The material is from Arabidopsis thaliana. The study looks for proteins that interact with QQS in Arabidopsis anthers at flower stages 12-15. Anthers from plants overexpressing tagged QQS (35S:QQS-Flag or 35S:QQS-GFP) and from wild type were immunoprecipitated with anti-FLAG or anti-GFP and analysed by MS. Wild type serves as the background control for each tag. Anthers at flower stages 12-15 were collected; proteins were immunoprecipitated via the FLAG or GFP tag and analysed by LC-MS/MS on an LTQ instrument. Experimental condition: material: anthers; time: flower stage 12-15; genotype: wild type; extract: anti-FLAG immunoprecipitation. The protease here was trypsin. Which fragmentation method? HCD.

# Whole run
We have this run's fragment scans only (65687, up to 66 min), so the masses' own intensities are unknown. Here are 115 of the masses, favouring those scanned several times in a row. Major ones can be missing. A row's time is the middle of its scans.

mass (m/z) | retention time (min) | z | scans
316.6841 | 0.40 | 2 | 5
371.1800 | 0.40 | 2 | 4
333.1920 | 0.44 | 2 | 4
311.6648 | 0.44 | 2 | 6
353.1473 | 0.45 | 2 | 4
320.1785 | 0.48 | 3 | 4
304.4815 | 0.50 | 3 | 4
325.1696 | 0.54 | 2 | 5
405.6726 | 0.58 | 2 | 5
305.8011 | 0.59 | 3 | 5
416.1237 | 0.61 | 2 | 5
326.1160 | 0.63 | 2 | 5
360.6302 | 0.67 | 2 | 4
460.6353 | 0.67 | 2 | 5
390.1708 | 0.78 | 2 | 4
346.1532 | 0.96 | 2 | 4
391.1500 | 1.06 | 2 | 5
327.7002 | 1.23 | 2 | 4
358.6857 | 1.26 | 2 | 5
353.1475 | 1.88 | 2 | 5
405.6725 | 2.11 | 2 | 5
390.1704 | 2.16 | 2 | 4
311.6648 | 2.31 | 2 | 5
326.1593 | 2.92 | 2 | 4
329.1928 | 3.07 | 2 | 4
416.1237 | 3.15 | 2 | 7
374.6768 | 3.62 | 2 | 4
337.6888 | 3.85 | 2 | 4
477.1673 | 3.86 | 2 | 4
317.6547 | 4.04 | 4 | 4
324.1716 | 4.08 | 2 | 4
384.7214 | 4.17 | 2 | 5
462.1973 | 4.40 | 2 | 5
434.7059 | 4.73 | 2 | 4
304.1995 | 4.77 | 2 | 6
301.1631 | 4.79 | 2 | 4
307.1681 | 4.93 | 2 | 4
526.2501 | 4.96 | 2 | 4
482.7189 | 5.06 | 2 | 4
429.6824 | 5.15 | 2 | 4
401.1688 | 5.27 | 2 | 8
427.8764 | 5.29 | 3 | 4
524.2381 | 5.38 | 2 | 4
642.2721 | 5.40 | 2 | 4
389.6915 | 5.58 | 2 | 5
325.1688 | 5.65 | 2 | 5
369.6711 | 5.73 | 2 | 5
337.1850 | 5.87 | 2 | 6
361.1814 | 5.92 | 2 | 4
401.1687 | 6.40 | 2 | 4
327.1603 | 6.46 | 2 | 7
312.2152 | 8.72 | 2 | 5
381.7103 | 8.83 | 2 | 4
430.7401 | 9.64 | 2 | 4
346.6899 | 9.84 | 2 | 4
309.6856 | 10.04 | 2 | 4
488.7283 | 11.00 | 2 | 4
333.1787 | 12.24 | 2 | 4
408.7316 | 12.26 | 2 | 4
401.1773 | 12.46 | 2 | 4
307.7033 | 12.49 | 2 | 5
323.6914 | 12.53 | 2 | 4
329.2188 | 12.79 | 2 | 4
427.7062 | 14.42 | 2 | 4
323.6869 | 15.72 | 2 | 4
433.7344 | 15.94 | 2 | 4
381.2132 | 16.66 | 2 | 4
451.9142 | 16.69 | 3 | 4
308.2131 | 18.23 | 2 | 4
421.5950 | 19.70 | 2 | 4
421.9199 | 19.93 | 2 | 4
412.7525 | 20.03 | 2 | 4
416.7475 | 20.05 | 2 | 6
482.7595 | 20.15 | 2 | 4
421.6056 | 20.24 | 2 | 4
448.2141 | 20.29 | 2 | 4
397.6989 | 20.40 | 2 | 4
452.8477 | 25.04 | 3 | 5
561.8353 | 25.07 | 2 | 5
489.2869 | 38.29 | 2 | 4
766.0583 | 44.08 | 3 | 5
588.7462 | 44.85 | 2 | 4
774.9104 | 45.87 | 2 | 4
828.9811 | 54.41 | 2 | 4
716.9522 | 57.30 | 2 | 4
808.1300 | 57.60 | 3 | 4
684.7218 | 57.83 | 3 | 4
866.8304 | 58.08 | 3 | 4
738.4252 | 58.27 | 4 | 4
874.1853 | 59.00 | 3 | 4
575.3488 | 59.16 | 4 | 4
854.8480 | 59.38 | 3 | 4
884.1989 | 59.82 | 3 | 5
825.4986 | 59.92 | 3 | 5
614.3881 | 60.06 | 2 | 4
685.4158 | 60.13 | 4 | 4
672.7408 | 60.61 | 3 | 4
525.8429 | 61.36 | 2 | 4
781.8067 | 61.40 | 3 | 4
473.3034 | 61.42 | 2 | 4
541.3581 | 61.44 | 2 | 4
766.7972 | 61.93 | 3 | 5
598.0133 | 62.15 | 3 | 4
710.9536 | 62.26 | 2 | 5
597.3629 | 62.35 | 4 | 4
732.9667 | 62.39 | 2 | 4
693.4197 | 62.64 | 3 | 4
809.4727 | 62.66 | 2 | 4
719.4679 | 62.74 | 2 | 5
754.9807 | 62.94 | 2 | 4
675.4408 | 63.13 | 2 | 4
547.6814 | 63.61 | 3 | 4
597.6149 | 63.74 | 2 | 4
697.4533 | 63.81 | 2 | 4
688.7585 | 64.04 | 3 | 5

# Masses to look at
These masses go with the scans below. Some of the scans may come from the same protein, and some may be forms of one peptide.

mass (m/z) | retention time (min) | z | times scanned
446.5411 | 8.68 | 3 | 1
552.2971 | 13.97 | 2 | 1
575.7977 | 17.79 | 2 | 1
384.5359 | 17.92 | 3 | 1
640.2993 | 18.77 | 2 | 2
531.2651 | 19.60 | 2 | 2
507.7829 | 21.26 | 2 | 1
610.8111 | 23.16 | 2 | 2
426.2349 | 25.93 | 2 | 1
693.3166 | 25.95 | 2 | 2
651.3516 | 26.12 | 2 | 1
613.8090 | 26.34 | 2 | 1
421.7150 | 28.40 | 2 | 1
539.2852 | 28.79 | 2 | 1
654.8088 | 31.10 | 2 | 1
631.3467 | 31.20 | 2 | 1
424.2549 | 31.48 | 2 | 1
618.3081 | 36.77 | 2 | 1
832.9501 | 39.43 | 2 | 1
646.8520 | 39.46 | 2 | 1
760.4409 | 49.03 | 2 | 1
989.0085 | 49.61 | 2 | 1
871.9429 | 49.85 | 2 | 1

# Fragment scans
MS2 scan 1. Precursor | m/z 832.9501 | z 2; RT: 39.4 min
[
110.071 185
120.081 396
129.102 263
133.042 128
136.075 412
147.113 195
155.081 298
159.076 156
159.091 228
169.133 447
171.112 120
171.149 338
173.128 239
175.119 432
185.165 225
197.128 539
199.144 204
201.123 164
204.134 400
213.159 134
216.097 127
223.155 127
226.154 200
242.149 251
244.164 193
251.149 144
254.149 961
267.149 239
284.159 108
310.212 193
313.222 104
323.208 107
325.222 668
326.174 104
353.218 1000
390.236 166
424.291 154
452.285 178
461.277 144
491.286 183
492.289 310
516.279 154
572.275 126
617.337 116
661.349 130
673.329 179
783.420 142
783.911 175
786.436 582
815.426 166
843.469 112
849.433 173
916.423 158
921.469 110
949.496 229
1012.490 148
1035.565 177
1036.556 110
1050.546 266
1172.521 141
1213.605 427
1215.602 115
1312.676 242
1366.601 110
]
Peptide: VPGVVYTYPEVASVGK, probability 0.99
Peak assignments: 129.102 [y1-18], 136.075 [imm Y], 147.113 [y1], 155.081 [internal-PG], 159.076 [internal-AS], 169.133 [a2], 171.112 [internal-VA], 171.149 [internal-VV-28], 197.128 [b2], 199.144 [internal-VV], 204.134 [y2], 226.154 [a3], 254.149 [b3], 325.222 [a4], 353.218 [b4], 390.236 [y4], 424.291 [a5], 452.285 [b5], 516.279 [internal-PGVVY], 783.420 [y15^2], 786.436 [y8], 949.496 [y9], 1050.546 [y10], 1213.605 [y11], 1312.676 [y12]

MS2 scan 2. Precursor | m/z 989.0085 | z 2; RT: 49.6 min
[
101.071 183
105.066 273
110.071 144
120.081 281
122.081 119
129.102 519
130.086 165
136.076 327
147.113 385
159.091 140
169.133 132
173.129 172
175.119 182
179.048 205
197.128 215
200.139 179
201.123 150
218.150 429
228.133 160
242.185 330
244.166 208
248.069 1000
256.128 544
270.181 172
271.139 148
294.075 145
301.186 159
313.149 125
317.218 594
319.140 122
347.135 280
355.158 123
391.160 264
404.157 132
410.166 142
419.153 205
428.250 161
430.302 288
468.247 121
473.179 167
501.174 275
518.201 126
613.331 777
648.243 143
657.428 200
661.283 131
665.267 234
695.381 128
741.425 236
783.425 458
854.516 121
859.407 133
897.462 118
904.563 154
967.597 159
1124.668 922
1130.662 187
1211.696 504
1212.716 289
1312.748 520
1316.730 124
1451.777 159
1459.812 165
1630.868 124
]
Peptide: SC(cam)VGNFTSPQELNLIVAK, probability 0.99
Peak assignments: 101.071 [imm Q], 120.081 [imm F], 129.102 [y1-18], 130.086 [y1-17], 147.113 [y1], 200.139 [y2-18], 201.123 [y2-17], 218.150 [y2], 228.133 [internal-LN], 248.069 [b2], 271.139 [internal-VGN], 313.149 [internal-SPQ], 317.218 [y3], 319.140 [a3], 347.135 [b3], 355.158 [internal-PQE], 404.157 [b4], 430.302 [y4], 468.247 [internal-PQEL], 501.174 [b5-17], 518.201 [b5], 648.243 [b6-17], 657.428 [y6], 665.267 [b6], 1124.668 [y10], 1211.696 [y11], 1312.748 [y12], 1459.812 [y13], 1630.868 [y15]

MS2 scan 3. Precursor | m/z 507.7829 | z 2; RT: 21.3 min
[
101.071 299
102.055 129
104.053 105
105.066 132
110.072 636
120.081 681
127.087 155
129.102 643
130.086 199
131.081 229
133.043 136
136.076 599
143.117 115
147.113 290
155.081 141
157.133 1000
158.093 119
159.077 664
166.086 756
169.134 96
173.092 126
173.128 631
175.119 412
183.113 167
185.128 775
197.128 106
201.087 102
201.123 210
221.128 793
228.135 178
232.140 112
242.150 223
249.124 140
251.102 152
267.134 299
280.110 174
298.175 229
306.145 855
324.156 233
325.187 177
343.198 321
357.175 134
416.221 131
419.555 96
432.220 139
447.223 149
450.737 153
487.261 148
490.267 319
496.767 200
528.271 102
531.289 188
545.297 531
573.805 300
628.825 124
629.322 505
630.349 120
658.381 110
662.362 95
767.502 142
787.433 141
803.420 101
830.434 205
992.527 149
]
Peptide: LNELLAEGR, probability 0.90
Peak assignments: 102.055 [imm E], 158.093 [y1-17], 175.119 [y1], 228.135 [b2], 232.140 [y2], 357.175 [b3], 432.220 [y4], 528.271 [y5-17], 545.297 [y5], 658.381 [y6], 787.433 [y7]

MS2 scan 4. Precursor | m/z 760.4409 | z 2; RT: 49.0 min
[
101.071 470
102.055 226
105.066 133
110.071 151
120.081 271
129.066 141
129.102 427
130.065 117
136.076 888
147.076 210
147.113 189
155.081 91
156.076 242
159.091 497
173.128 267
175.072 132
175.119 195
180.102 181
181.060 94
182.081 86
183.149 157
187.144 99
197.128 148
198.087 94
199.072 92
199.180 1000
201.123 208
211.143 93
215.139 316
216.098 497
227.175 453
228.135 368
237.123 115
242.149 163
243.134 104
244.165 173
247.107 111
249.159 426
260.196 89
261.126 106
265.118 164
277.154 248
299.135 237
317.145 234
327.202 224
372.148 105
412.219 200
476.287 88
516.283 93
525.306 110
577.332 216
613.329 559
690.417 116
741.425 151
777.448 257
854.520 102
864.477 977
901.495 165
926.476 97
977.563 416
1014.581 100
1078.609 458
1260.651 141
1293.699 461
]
Peptide: LISQTISSLTTSLR, probability 0.99
Peak assignments: 101.071 [imm Q], 175.119 [y1], 199.180 [a2], 227.175 [b2], 299.135 [internal-SQT-18], 317.145 [internal-SQT], 476.287 [y4], 525.306 [b5-18], 577.332 [y5], 690.417 [y6], 777.448 [y7], 864.477 [y8], 977.563 [y9], 1078.609 [y10], 1293.699 [y12]

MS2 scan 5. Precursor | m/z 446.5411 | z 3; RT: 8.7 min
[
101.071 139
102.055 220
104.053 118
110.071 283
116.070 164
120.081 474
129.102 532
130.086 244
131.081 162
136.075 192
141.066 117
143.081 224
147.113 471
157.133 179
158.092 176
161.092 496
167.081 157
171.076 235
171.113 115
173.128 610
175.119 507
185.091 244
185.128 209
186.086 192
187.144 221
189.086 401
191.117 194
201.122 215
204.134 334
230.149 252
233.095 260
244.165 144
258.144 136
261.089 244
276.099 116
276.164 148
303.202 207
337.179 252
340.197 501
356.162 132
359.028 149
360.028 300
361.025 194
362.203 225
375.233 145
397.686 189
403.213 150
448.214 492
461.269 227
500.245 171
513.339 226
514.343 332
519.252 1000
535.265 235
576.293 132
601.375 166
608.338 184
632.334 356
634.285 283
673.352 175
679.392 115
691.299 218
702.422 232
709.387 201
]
Peptide: RLDDSSEC(cam)VTR, probability 0.90
Peak assignments: 102.055 [imm E], 158.092 [y1-17], 175.119 [y1], 276.164 [y2], 375.233 [y3], 500.245 [b4], 535.265 [y4]

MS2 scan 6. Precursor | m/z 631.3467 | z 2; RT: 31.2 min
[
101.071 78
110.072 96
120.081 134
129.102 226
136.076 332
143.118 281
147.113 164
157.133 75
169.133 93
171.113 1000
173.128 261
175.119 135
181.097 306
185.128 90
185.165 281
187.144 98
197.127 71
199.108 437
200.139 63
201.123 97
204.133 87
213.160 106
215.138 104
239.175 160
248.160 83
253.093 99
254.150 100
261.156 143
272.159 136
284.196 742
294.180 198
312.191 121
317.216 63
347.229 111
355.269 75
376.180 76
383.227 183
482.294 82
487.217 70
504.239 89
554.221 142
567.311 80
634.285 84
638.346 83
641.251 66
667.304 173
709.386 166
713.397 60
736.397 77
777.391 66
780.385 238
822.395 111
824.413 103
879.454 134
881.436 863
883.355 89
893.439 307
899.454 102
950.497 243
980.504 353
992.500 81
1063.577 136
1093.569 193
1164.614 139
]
Peptide: PTIAVLYQDNK, probability 0.99
Peak assignments: 101.071 [imm Q], 129.102 [y1-18], 136.076 [imm Y], 147.113 [y1], 157.133 [internal-IA-28], 171.113 [a2], 181.097 [b2-18], 185.128 [internal-IA], 185.165 [internal-VL-28], 187.144 [internal-TI-28], 197.127 [internal-TI-18], 199.108 [b2], 213.160 [internal-VL], 215.138 [internal-TI], 261.156 [y2], 284.196 [a3], 294.180 [b3-18], 312.191 [b3], 376.180 [y3], 383.227 [b4], 482.294 [b5], 487.217 [y4-17], 504.239 [y4], 667.304 [y5], 780.385 [y6], 879.454 [y7], 950.497 [y8], 1063.577 [y9], 1164.614 [y10]

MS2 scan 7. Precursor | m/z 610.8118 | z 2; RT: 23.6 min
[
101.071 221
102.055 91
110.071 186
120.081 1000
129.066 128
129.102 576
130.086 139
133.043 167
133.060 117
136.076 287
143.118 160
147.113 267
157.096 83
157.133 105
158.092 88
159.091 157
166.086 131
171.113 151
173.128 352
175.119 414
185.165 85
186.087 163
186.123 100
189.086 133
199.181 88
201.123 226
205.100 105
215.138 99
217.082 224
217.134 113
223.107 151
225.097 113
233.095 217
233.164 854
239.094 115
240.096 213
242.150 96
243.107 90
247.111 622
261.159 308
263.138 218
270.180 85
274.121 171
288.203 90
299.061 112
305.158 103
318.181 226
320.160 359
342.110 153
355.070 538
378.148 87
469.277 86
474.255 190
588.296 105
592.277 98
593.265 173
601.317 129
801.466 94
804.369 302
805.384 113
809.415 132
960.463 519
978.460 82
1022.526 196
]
Peptide: FLGVSENPTEK, probability 0.99
Peak assignments: 102.055 [imm E], 120.081 [imm F], 129.102 [y1-18], 130.086 [y1-17], 147.113 [y1], 233.164 [a2], 261.159 [b2], 270.180 [internal-LGV], 318.181 [b3], 474.255 [y4], 588.296 [y5], 804.369 [y7], 960.463 [y9]

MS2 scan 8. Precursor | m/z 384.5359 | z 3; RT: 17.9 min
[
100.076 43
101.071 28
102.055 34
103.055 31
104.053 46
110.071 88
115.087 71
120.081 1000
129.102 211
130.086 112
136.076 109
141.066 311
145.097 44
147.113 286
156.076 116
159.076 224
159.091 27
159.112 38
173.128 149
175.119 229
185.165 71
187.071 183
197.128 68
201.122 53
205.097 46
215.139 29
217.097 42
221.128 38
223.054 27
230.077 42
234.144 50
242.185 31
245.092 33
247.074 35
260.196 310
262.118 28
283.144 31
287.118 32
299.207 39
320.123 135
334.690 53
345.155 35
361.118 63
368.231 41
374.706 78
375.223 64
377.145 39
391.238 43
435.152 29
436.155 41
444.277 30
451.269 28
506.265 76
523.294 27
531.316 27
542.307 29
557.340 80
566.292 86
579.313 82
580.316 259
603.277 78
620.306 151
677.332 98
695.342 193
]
Peptide: ATFYHSPISK at M+1, probability 0.80
Peak assignments: 110.071 [imm H], 120.081 [imm F], 129.102 [y1-18], 130.086 [y1-17], 136.076 [imm Y], 145.097 [a2], 147.113 [y1], 234.144 [y2], 334.690 [y6^2], 345.155 [b6-18^2], 444.277 [y4], 531.316 [y5]

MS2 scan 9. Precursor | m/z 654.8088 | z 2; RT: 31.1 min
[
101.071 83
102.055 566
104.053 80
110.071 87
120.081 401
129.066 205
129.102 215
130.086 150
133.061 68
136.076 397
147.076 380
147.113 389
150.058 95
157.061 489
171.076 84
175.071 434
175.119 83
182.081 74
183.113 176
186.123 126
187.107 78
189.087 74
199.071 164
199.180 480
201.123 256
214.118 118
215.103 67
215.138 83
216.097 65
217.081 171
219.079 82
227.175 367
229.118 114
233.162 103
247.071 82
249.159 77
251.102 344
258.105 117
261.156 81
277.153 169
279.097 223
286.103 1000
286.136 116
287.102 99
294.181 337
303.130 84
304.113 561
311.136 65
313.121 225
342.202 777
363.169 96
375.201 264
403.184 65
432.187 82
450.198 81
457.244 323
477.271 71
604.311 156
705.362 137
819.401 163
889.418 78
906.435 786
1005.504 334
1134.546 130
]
Peptide: SSEVSNTFYFK, probability 0.99
Peak assignments: 102.055 [imm E], 120.081 [imm F], 129.102 [y1-18], 130.086 [y1-17], 136.076 [imm Y], 147.076 [a2], 147.113 [y1], 157.061 [b2-18], 175.071 [b2], 187.107 [internal-VS], 189.087 [internal-SE-28], 199.071 [internal-SE-18], 201.123 [internal-EV-28], 216.097 [internal-NT], 217.081 [internal-SE], 229.118 [internal-EV], 277.153 [y2-17], 286.103 [b3-18], 294.181 [y2], 303.130 [internal-SNT], 304.113 [b3], 311.136 [internal-FY], 363.169 [internal-NTF], 403.184 [b4], 450.198 [internal-SNTF], 457.244 [y3], 604.311 [y4], 705.362 [y5], 819.401 [y6], 906.435 [y7], 1005.504 [y8], 1134.546 [y9]

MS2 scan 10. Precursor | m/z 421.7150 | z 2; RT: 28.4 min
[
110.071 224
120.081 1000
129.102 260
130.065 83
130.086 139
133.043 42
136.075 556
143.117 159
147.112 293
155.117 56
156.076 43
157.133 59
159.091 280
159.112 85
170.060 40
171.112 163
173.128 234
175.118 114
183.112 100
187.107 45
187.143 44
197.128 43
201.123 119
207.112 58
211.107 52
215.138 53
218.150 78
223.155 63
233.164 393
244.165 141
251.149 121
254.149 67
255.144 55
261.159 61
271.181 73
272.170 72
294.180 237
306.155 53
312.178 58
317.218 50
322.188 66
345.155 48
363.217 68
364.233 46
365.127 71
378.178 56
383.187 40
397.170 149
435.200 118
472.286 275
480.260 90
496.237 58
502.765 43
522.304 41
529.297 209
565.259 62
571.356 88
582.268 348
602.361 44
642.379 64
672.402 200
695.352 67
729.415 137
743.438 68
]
Peptide: FLFGC(cam)AK, probability 0.99
Peak assignments: 120.081 [imm F], 129.102 [y1-18], 130.086 [y1-17], 133.043 [imm C(cam)], 147.112 [y1], 201.123 [y2-17], 218.150 [y2], 233.164 [a2], 261.159 [b2], 365.127 [internal-FGC(cam)], 378.178 [y3], 435.200 [y4], 582.268 [y5], 695.352 [y6]

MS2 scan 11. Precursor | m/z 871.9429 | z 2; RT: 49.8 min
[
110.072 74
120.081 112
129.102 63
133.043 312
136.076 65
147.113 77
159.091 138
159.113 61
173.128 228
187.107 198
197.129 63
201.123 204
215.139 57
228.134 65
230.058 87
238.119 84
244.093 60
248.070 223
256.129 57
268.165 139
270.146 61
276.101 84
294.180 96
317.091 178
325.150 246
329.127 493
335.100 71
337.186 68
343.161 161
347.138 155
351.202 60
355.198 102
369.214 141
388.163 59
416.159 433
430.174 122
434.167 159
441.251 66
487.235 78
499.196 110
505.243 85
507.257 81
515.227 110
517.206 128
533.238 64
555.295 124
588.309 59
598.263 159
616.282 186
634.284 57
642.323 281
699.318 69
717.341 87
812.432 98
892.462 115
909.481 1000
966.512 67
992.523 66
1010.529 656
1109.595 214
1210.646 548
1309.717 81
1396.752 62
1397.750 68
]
Peptide: VSC(cam)SVTVTPGISNFFK, probability 0.99
Peak assignments: 120.081 [imm F], 129.102 [y1-18], 133.043 [imm C(cam)], 147.113 [y1], 159.113 [a2], 173.128 [internal-VT-28], 187.107 [b2], 201.123 [internal-VT], 230.058 [internal-SC(cam)-18], 238.119 [internal-TPG-18], 248.070 [internal-SC(cam)], 256.129 [internal-TPG], 268.165 [internal-PGI], 294.180 [y2], 317.091 [internal-SC(cam)S-18], 329.127 [b3-18], 335.100 [internal-SC(cam)S], 347.138 [b3], 355.198 [internal-VTPG], 369.214 [internal-TPGI], 416.159 [b4-18], 434.167 [b4], 441.251 [y3], 505.243 [a5], 515.227 [b5-18], 533.238 [b5], 555.295 [y4], 616.282 [b6-18], 634.284 [b6], 642.323 [y5], 812.432 [y7], 892.462 [y8-17], 909.481 [y8], 992.523 [y9-18], 1010.529 [y9], 1109.595 [y10], 1210.646 [y11], 1309.717 [y12], 1396.752 [y13], 1397.750 [y13 isotope]

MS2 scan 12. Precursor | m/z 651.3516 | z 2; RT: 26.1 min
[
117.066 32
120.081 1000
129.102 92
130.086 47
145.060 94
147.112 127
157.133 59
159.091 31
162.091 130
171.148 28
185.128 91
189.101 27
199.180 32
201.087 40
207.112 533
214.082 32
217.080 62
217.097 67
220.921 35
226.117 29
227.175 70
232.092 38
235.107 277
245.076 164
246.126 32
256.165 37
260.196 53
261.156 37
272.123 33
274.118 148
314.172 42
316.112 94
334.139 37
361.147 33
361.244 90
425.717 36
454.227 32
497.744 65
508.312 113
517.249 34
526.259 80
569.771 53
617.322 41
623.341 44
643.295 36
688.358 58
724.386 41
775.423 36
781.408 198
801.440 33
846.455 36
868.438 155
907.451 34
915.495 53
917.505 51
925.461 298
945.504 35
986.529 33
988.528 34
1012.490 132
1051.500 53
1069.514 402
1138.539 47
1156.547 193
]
Peptide: LAEAAATLEEGVK, probability 0.90
Peak assignments: 129.102 [y1-18], 130.086 [y1-17], 147.112 [y1], 157.133 [a2], 185.128 [b2], 314.172 [b3], 775.423 [y7], 846.455 [y8], 988.528 [y10]
Likely co-fragmented peptide: DEAANLADQLNK [z=2] - 245.076 [b2], 261.156 [y2], 316.112 [b3], 617.322 [y5], 688.358 [y6], 801.440 [y7], 986.529 [y9]

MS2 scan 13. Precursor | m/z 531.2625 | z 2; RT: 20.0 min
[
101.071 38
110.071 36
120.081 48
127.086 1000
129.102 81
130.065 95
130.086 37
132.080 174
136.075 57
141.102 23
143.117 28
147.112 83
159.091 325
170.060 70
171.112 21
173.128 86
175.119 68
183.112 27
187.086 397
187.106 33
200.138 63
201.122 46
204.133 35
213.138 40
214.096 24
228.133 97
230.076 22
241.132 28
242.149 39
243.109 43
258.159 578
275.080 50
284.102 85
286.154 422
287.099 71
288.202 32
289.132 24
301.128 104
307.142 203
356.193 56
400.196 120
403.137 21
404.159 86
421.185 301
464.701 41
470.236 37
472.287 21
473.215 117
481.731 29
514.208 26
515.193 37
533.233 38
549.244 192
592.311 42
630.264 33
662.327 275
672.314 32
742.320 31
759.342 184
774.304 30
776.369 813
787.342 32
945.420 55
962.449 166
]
Peptide: VWNLQNC(cam)K, probability 0.99
Peak assignments: 101.071 [imm Q], 129.102 [y1-18], 130.086 [y1-17], 147.112 [y1], 159.091 [imm W], 200.138 [internal-NL-28], 228.133 [internal-NL], 242.149 [internal-LQ], 243.109 [internal-QN], 258.159 [a2], 275.080 [internal-NC(cam)], 286.154 [b2], 289.132 [y2-18], 301.128 [internal-WN], 307.142 [y2], 356.193 [internal-NLQ], 400.196 [b3], 403.137 [internal-QNC(cam)], 404.159 [y3-17], 421.185 [y3], 470.236 [internal-NLQN], 473.215 [y7-17^2], 481.731 [y7^2], 549.244 [y4], 662.327 [y5], 759.342 [y6-17], 776.369 [y6], 945.420 [y7-17], 962.449 [y7]

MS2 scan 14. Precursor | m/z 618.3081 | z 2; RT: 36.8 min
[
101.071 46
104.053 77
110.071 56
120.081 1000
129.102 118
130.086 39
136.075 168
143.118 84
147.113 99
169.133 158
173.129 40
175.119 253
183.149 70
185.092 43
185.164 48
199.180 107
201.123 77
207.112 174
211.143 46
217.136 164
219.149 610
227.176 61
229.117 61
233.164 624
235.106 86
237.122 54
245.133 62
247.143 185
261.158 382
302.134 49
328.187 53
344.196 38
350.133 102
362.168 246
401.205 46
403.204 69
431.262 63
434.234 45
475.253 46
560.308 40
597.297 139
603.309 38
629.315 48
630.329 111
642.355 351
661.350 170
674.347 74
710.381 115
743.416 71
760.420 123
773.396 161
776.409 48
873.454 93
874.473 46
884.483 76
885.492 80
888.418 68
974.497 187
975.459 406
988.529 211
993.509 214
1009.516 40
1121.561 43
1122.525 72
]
Peptide: IFSDMPALADR, probability 0.99
Peak assignments: 104.053 [imm M], 120.081 [imm F], 175.119 [y1], 233.164 [a2], 261.158 [b2], 350.133 [internal-FSD], 642.355 [y6], 773.396 [y7], 888.418 [y8], 975.459 [y9], 1122.525 [y10]

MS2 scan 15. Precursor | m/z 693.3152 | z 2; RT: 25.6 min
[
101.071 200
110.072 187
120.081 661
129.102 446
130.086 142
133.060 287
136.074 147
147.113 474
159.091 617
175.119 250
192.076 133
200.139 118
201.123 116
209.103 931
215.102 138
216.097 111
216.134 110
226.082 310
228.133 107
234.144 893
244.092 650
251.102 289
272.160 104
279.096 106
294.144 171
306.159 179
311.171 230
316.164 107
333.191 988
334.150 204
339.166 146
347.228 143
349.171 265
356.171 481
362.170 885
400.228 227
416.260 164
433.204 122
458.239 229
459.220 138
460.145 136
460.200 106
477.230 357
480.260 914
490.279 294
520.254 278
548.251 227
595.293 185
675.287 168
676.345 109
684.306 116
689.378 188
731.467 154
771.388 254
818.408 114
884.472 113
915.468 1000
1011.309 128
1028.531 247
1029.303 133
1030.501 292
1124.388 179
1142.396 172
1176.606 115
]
Peptide: C(cam)PDELGWQPQR, probability 0.90
Peak assignments: 101.071 [imm Q], 159.091 [imm W], 175.119 [y1], 349.171 [y5-17^2], 400.228 [y3], 684.306 [prec-18^2], 771.388 [y6], 884.472 [y7]

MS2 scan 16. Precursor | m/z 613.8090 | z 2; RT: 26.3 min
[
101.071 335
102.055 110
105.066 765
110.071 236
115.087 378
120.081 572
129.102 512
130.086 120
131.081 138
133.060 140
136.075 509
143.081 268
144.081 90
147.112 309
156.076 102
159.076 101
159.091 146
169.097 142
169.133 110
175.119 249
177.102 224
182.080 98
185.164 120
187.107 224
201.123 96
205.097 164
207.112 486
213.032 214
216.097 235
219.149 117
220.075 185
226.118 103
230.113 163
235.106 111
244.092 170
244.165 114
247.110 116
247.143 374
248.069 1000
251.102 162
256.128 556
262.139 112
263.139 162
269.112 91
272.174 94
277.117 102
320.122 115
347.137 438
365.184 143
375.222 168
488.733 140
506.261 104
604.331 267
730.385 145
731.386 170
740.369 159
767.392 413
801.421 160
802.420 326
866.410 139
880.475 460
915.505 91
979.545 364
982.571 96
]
Peptide: SC(cam)VLYTQLDK, probability 0.99
Peak assignments: 101.071 [imm Q], 129.102 [y1-18], 130.086 [y1-17], 136.075 [imm Y], 147.112 [y1], 220.075 [a2], 248.069 [b2], 262.139 [y2], 347.137 [b3], 375.222 [y3], 506.261 [internal-LYTQ], 604.331 [y5], 767.392 [y6], 880.475 [y7], 979.545 [y8]

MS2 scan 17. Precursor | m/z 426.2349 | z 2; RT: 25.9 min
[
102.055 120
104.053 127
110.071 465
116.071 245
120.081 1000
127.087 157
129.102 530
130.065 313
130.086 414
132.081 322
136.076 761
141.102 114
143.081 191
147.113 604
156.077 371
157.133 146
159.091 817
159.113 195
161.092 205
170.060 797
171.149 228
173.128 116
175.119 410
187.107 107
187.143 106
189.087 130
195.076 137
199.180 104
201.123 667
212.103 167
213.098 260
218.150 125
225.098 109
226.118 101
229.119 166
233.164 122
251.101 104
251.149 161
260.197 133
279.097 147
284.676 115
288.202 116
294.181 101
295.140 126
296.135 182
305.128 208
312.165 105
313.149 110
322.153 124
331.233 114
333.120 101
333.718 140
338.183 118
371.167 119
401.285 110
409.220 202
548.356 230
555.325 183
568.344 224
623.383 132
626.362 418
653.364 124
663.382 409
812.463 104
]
Peptide: STDFILR, probability 0.75
Peak assignments: 120.081 [imm F], 161.092 [a2], 175.119 [y1], 189.087 [b2], 288.202 [y2], 401.285 [y3], 548.356 [y4], 663.382 [y5]

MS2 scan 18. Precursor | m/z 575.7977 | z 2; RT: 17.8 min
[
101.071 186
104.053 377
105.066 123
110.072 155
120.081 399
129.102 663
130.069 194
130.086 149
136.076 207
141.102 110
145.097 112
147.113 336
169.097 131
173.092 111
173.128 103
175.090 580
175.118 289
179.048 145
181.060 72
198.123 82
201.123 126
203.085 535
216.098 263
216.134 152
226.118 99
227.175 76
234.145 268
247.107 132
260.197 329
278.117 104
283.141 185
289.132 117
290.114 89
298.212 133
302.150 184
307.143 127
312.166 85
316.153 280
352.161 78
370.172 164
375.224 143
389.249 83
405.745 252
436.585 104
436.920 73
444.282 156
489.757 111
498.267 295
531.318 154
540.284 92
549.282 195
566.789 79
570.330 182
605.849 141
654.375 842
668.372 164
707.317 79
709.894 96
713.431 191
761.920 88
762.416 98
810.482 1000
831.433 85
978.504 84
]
Peptide: ATFYHSPISK, probability 0.99
Peak assignments: 110.072 [imm H], 120.081 [imm F], 129.102 [y1-18], 130.086 [y1-17], 136.076 [imm Y], 145.097 [a2], 147.113 [y1], 173.092 [b2], 216.134 [y2-18], 234.145 [y2], 302.150 [b3-18], 444.282 [y4], 489.757 [y8^2], 531.318 [y5], 540.284 [y9^2], 566.789 [prec-18^2], 668.372 [y6], 707.317 [b6], 831.433 [y7], 978.504 [y8]

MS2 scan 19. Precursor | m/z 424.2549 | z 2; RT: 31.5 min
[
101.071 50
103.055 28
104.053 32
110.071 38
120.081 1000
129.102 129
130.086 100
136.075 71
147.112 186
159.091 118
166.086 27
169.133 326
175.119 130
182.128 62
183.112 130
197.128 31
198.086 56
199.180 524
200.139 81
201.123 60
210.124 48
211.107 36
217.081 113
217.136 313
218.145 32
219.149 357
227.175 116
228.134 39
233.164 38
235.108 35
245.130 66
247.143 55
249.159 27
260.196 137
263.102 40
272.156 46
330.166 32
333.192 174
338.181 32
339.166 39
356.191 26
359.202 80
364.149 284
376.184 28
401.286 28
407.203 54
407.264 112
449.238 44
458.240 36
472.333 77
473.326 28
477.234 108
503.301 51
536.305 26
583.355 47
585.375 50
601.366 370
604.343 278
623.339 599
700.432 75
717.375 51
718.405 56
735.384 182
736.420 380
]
Peptide: FVEALLR, probability 0.45; alternatively FVEALIR, probability 0.45
Peak assignments, taking the likeliest candidate: 120.081 [imm F], 175.119 [y1], 219.149 [a2], 247.143 [b2], 376.184 [b3], 401.286 [y3], 583.355 [y5-18], 601.366 [y5], 700.432 [y6]

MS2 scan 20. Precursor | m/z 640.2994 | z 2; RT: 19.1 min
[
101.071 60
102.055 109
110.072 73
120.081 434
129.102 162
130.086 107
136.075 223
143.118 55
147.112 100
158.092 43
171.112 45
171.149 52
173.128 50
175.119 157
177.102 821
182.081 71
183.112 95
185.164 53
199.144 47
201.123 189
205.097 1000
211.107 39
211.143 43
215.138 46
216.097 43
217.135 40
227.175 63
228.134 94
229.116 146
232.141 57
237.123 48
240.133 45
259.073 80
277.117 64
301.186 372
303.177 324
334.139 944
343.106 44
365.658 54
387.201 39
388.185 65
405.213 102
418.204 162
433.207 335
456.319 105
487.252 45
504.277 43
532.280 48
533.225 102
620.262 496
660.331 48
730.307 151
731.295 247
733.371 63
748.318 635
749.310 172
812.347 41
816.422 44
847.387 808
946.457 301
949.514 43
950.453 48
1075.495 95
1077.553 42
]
Peptide: GFEVVQSDDAGR, probability 0.99
Peak assignments: 101.071 [imm Q], 102.055 [imm E], 120.081 [imm F], 158.092 [y1-17], 171.149 [internal-VV-28], 175.119 [y1], 177.102 [a2], 199.144 [internal-VV], 201.123 [internal-EV-28], 205.097 [b2], 211.107 [internal-EV-18], 216.097 [internal-QS], 228.134 [internal-VQ], 229.116 [internal-EV], 232.141 [y2], 277.117 [internal-FE], 303.177 [y3], 334.139 [b3], 365.658 [y7-18^2], 405.213 [a4], 418.204 [y4], 433.207 [b4], 504.277 [a5], 532.280 [b5], 533.225 [y5], 620.262 [y6], 660.331 [b6], 730.307 [y7-18], 731.295 [y7-17], 748.318 [y7], 847.387 [y8], 946.457 [y9], 1075.495 [y10]

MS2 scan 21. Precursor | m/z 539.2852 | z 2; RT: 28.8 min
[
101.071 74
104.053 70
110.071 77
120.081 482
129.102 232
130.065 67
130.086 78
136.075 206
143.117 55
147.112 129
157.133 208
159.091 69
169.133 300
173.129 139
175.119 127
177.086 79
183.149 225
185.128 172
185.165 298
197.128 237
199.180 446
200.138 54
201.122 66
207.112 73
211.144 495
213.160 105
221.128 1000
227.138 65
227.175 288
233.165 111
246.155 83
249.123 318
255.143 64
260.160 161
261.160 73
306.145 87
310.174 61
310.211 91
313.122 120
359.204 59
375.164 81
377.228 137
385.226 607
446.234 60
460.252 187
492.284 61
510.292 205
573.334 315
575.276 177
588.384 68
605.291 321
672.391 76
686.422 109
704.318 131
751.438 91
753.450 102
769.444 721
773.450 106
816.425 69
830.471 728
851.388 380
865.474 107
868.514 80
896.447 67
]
Peptide: LLFEEAEAR, probability 0.99
Peak assignments: 120.081 [imm F], 175.119 [y1], 199.180 [a2], 227.175 [b2], 246.155 [y2], 446.234 [y4], 575.276 [y5], 704.318 [y6], 851.388 [y7]
Likely co-fragmented peptide: TFGSIITSPR [z=2] - 249.123 [b2], 306.145 [b3], 359.204 [y3], 460.252 [y4], 573.334 [y5], 686.422 [y6], 773.450 [y7], 830.471 [y8]

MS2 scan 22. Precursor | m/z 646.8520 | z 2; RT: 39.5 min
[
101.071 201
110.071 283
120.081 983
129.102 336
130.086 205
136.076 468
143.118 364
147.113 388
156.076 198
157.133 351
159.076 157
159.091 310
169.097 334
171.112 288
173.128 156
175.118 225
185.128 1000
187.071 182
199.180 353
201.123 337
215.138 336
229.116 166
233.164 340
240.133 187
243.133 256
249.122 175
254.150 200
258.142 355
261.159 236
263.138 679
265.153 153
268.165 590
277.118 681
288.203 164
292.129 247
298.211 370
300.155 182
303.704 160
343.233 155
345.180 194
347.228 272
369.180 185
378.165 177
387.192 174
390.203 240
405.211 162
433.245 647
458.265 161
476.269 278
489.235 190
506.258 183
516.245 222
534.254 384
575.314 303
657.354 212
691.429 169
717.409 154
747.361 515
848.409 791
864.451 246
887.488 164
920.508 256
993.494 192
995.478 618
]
Peptide: LALFTGDTGEIR, probability 0.90
Peak assignments: 120.081 [imm F], 157.133 [a2], 175.118 [y1], 185.128 [b2], 288.203 [y2], 298.211 [b3], 300.155 [internal-GEI], 433.245 [internal-ALFT], 489.235 [y9-18^2], 575.314 [y5], 747.361 [y7], 848.409 [y8], 995.478 [y9]

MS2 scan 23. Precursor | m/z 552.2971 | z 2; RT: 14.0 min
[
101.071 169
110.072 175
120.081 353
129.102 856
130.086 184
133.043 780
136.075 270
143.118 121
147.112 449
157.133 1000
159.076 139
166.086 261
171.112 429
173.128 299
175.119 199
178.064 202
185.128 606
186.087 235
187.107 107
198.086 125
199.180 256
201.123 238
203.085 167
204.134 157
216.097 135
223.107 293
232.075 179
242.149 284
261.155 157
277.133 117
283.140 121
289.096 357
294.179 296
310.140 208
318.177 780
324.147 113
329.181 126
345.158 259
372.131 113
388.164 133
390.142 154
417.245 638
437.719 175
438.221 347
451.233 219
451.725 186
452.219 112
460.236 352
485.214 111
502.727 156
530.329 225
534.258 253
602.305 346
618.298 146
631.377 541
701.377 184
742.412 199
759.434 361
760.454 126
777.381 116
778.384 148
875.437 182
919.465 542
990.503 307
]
Peptide: LAC(cam)QTIVGNK, probability 0.99
Peak assignments: 101.071 [imm Q], 129.102 [y1-18], 130.086 [y1-17], 133.043 [imm C(cam)], 147.112 [y1], 157.133 [a2], 185.128 [b2], 261.155 [y2], 318.177 [y3], 345.158 [b3], 372.131 [internal-C(cam)QT-18], 390.142 [internal-C(cam)QT], 417.245 [y4], 451.233 [y8-18^2], 451.725 [y8-17^2], 460.236 [y8^2], 530.329 [y5], 631.377 [y6], 742.412 [y7-17], 759.434 [y7], 919.465 [y8], 990.503 [y9]

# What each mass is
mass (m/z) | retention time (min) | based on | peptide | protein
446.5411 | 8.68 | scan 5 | RLDDSSEC(cam)VTR | F15G16.210
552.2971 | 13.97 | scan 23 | LAC(cam)QTIVGNK | 2Fe-2S ferredoxin-like superfamily protein (F4JUE0)
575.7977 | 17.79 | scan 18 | ATFYHSPISK | Thioesterase domain-containing protein (A0A178VDN1)
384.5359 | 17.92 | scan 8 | ATFYHSPISK at M+1 (uncertain) | Thioesterase domain-containing protein (A0A178VDN1), if the peptide is right
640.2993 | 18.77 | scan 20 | GFEVVQSDDAGR | F28C11.8 (Q9LQD2)
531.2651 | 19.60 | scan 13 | VWNLQNC(cam)K | RACK1B (or a close relative)
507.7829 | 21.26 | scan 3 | LNELLAEGR | a variant or close relative of hypothetical protein (A0A7G2FJ24)
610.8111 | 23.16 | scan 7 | FLGVSENPTEK | F28C11.8 (Q9LQD2)
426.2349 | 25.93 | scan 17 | STDFILR (uncertain) | hypothetical protein (A0A7G2FJ24), if the peptide is right
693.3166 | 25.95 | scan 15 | C(cam)PDELGWQPQR | F28C11.8 (Q9LQD2)
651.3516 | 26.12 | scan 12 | LAEAAATLEEGVK | MIC60
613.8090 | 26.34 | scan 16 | SC(cam)VLYTQLDK | hypothetical protein (A0A7G2FJ24)
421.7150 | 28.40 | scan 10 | FLFGC(cam)AK | DDB1A
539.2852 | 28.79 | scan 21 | LLFEEAEAR | hypothetical protein (A0A7G2FJ24)
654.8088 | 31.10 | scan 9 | SSEVSNTFYFK | hypothetical protein (A0A7G2FJ24)
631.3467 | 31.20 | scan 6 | PTIAVLYQDNK | DDB1A (or a close relative)
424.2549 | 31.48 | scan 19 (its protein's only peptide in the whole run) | FVEALLR (I or L uncertain) | PUB7 (or a close relative) (rests on one peptide)
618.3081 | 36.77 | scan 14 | IFSDMPALADR | hypothetical protein (A0A7G2FJ24)
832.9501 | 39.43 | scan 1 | VPGVVYTYPEVASVGK | LPD2
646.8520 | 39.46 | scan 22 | LALFTGDTGEIR | RuvB-like helicase (A0A654GEZ2)
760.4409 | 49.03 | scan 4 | LISQTISSLTTSLR | TUBA1
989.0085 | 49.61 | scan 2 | SC(cam)VGNFTSPQELNLIVAK | DDB1A (or a close relative)
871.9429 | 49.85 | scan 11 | VSC(cam)SVTVTPGISNFFK | Thioesterase domain-containing protein (A0A178VDN1)

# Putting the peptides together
- Scans 2, 6 and 10: 3 peptides of DNA damage-binding protein 1a (DDB1A, Q9M0V3). These scans cover residues 19-36 and 168-185 of its 1088 residues. 2 of the peptides could also come from a close relative.
- Scans 3, 9, 14, 16 and 21: 5 peptides of hypothetical protein (At5g48370, A0A7G2FJ24) or of its close relatives. Scan 17 may belong here too.
- Scans 7, 15 and 20: 3 peptides of F28C11.8 (Q9LQD2). These scans cover residues 19-29, 264-274 and 305-316 of its 368 residues.
- Scans 11 and 18: 2 peptides of Thioesterase domain-containing protein (AXX17_At3g55470, A0A178VDN1). These scans cover residues 81-96 and 178-187 of its 188 residues. Scan 8 may belong here too.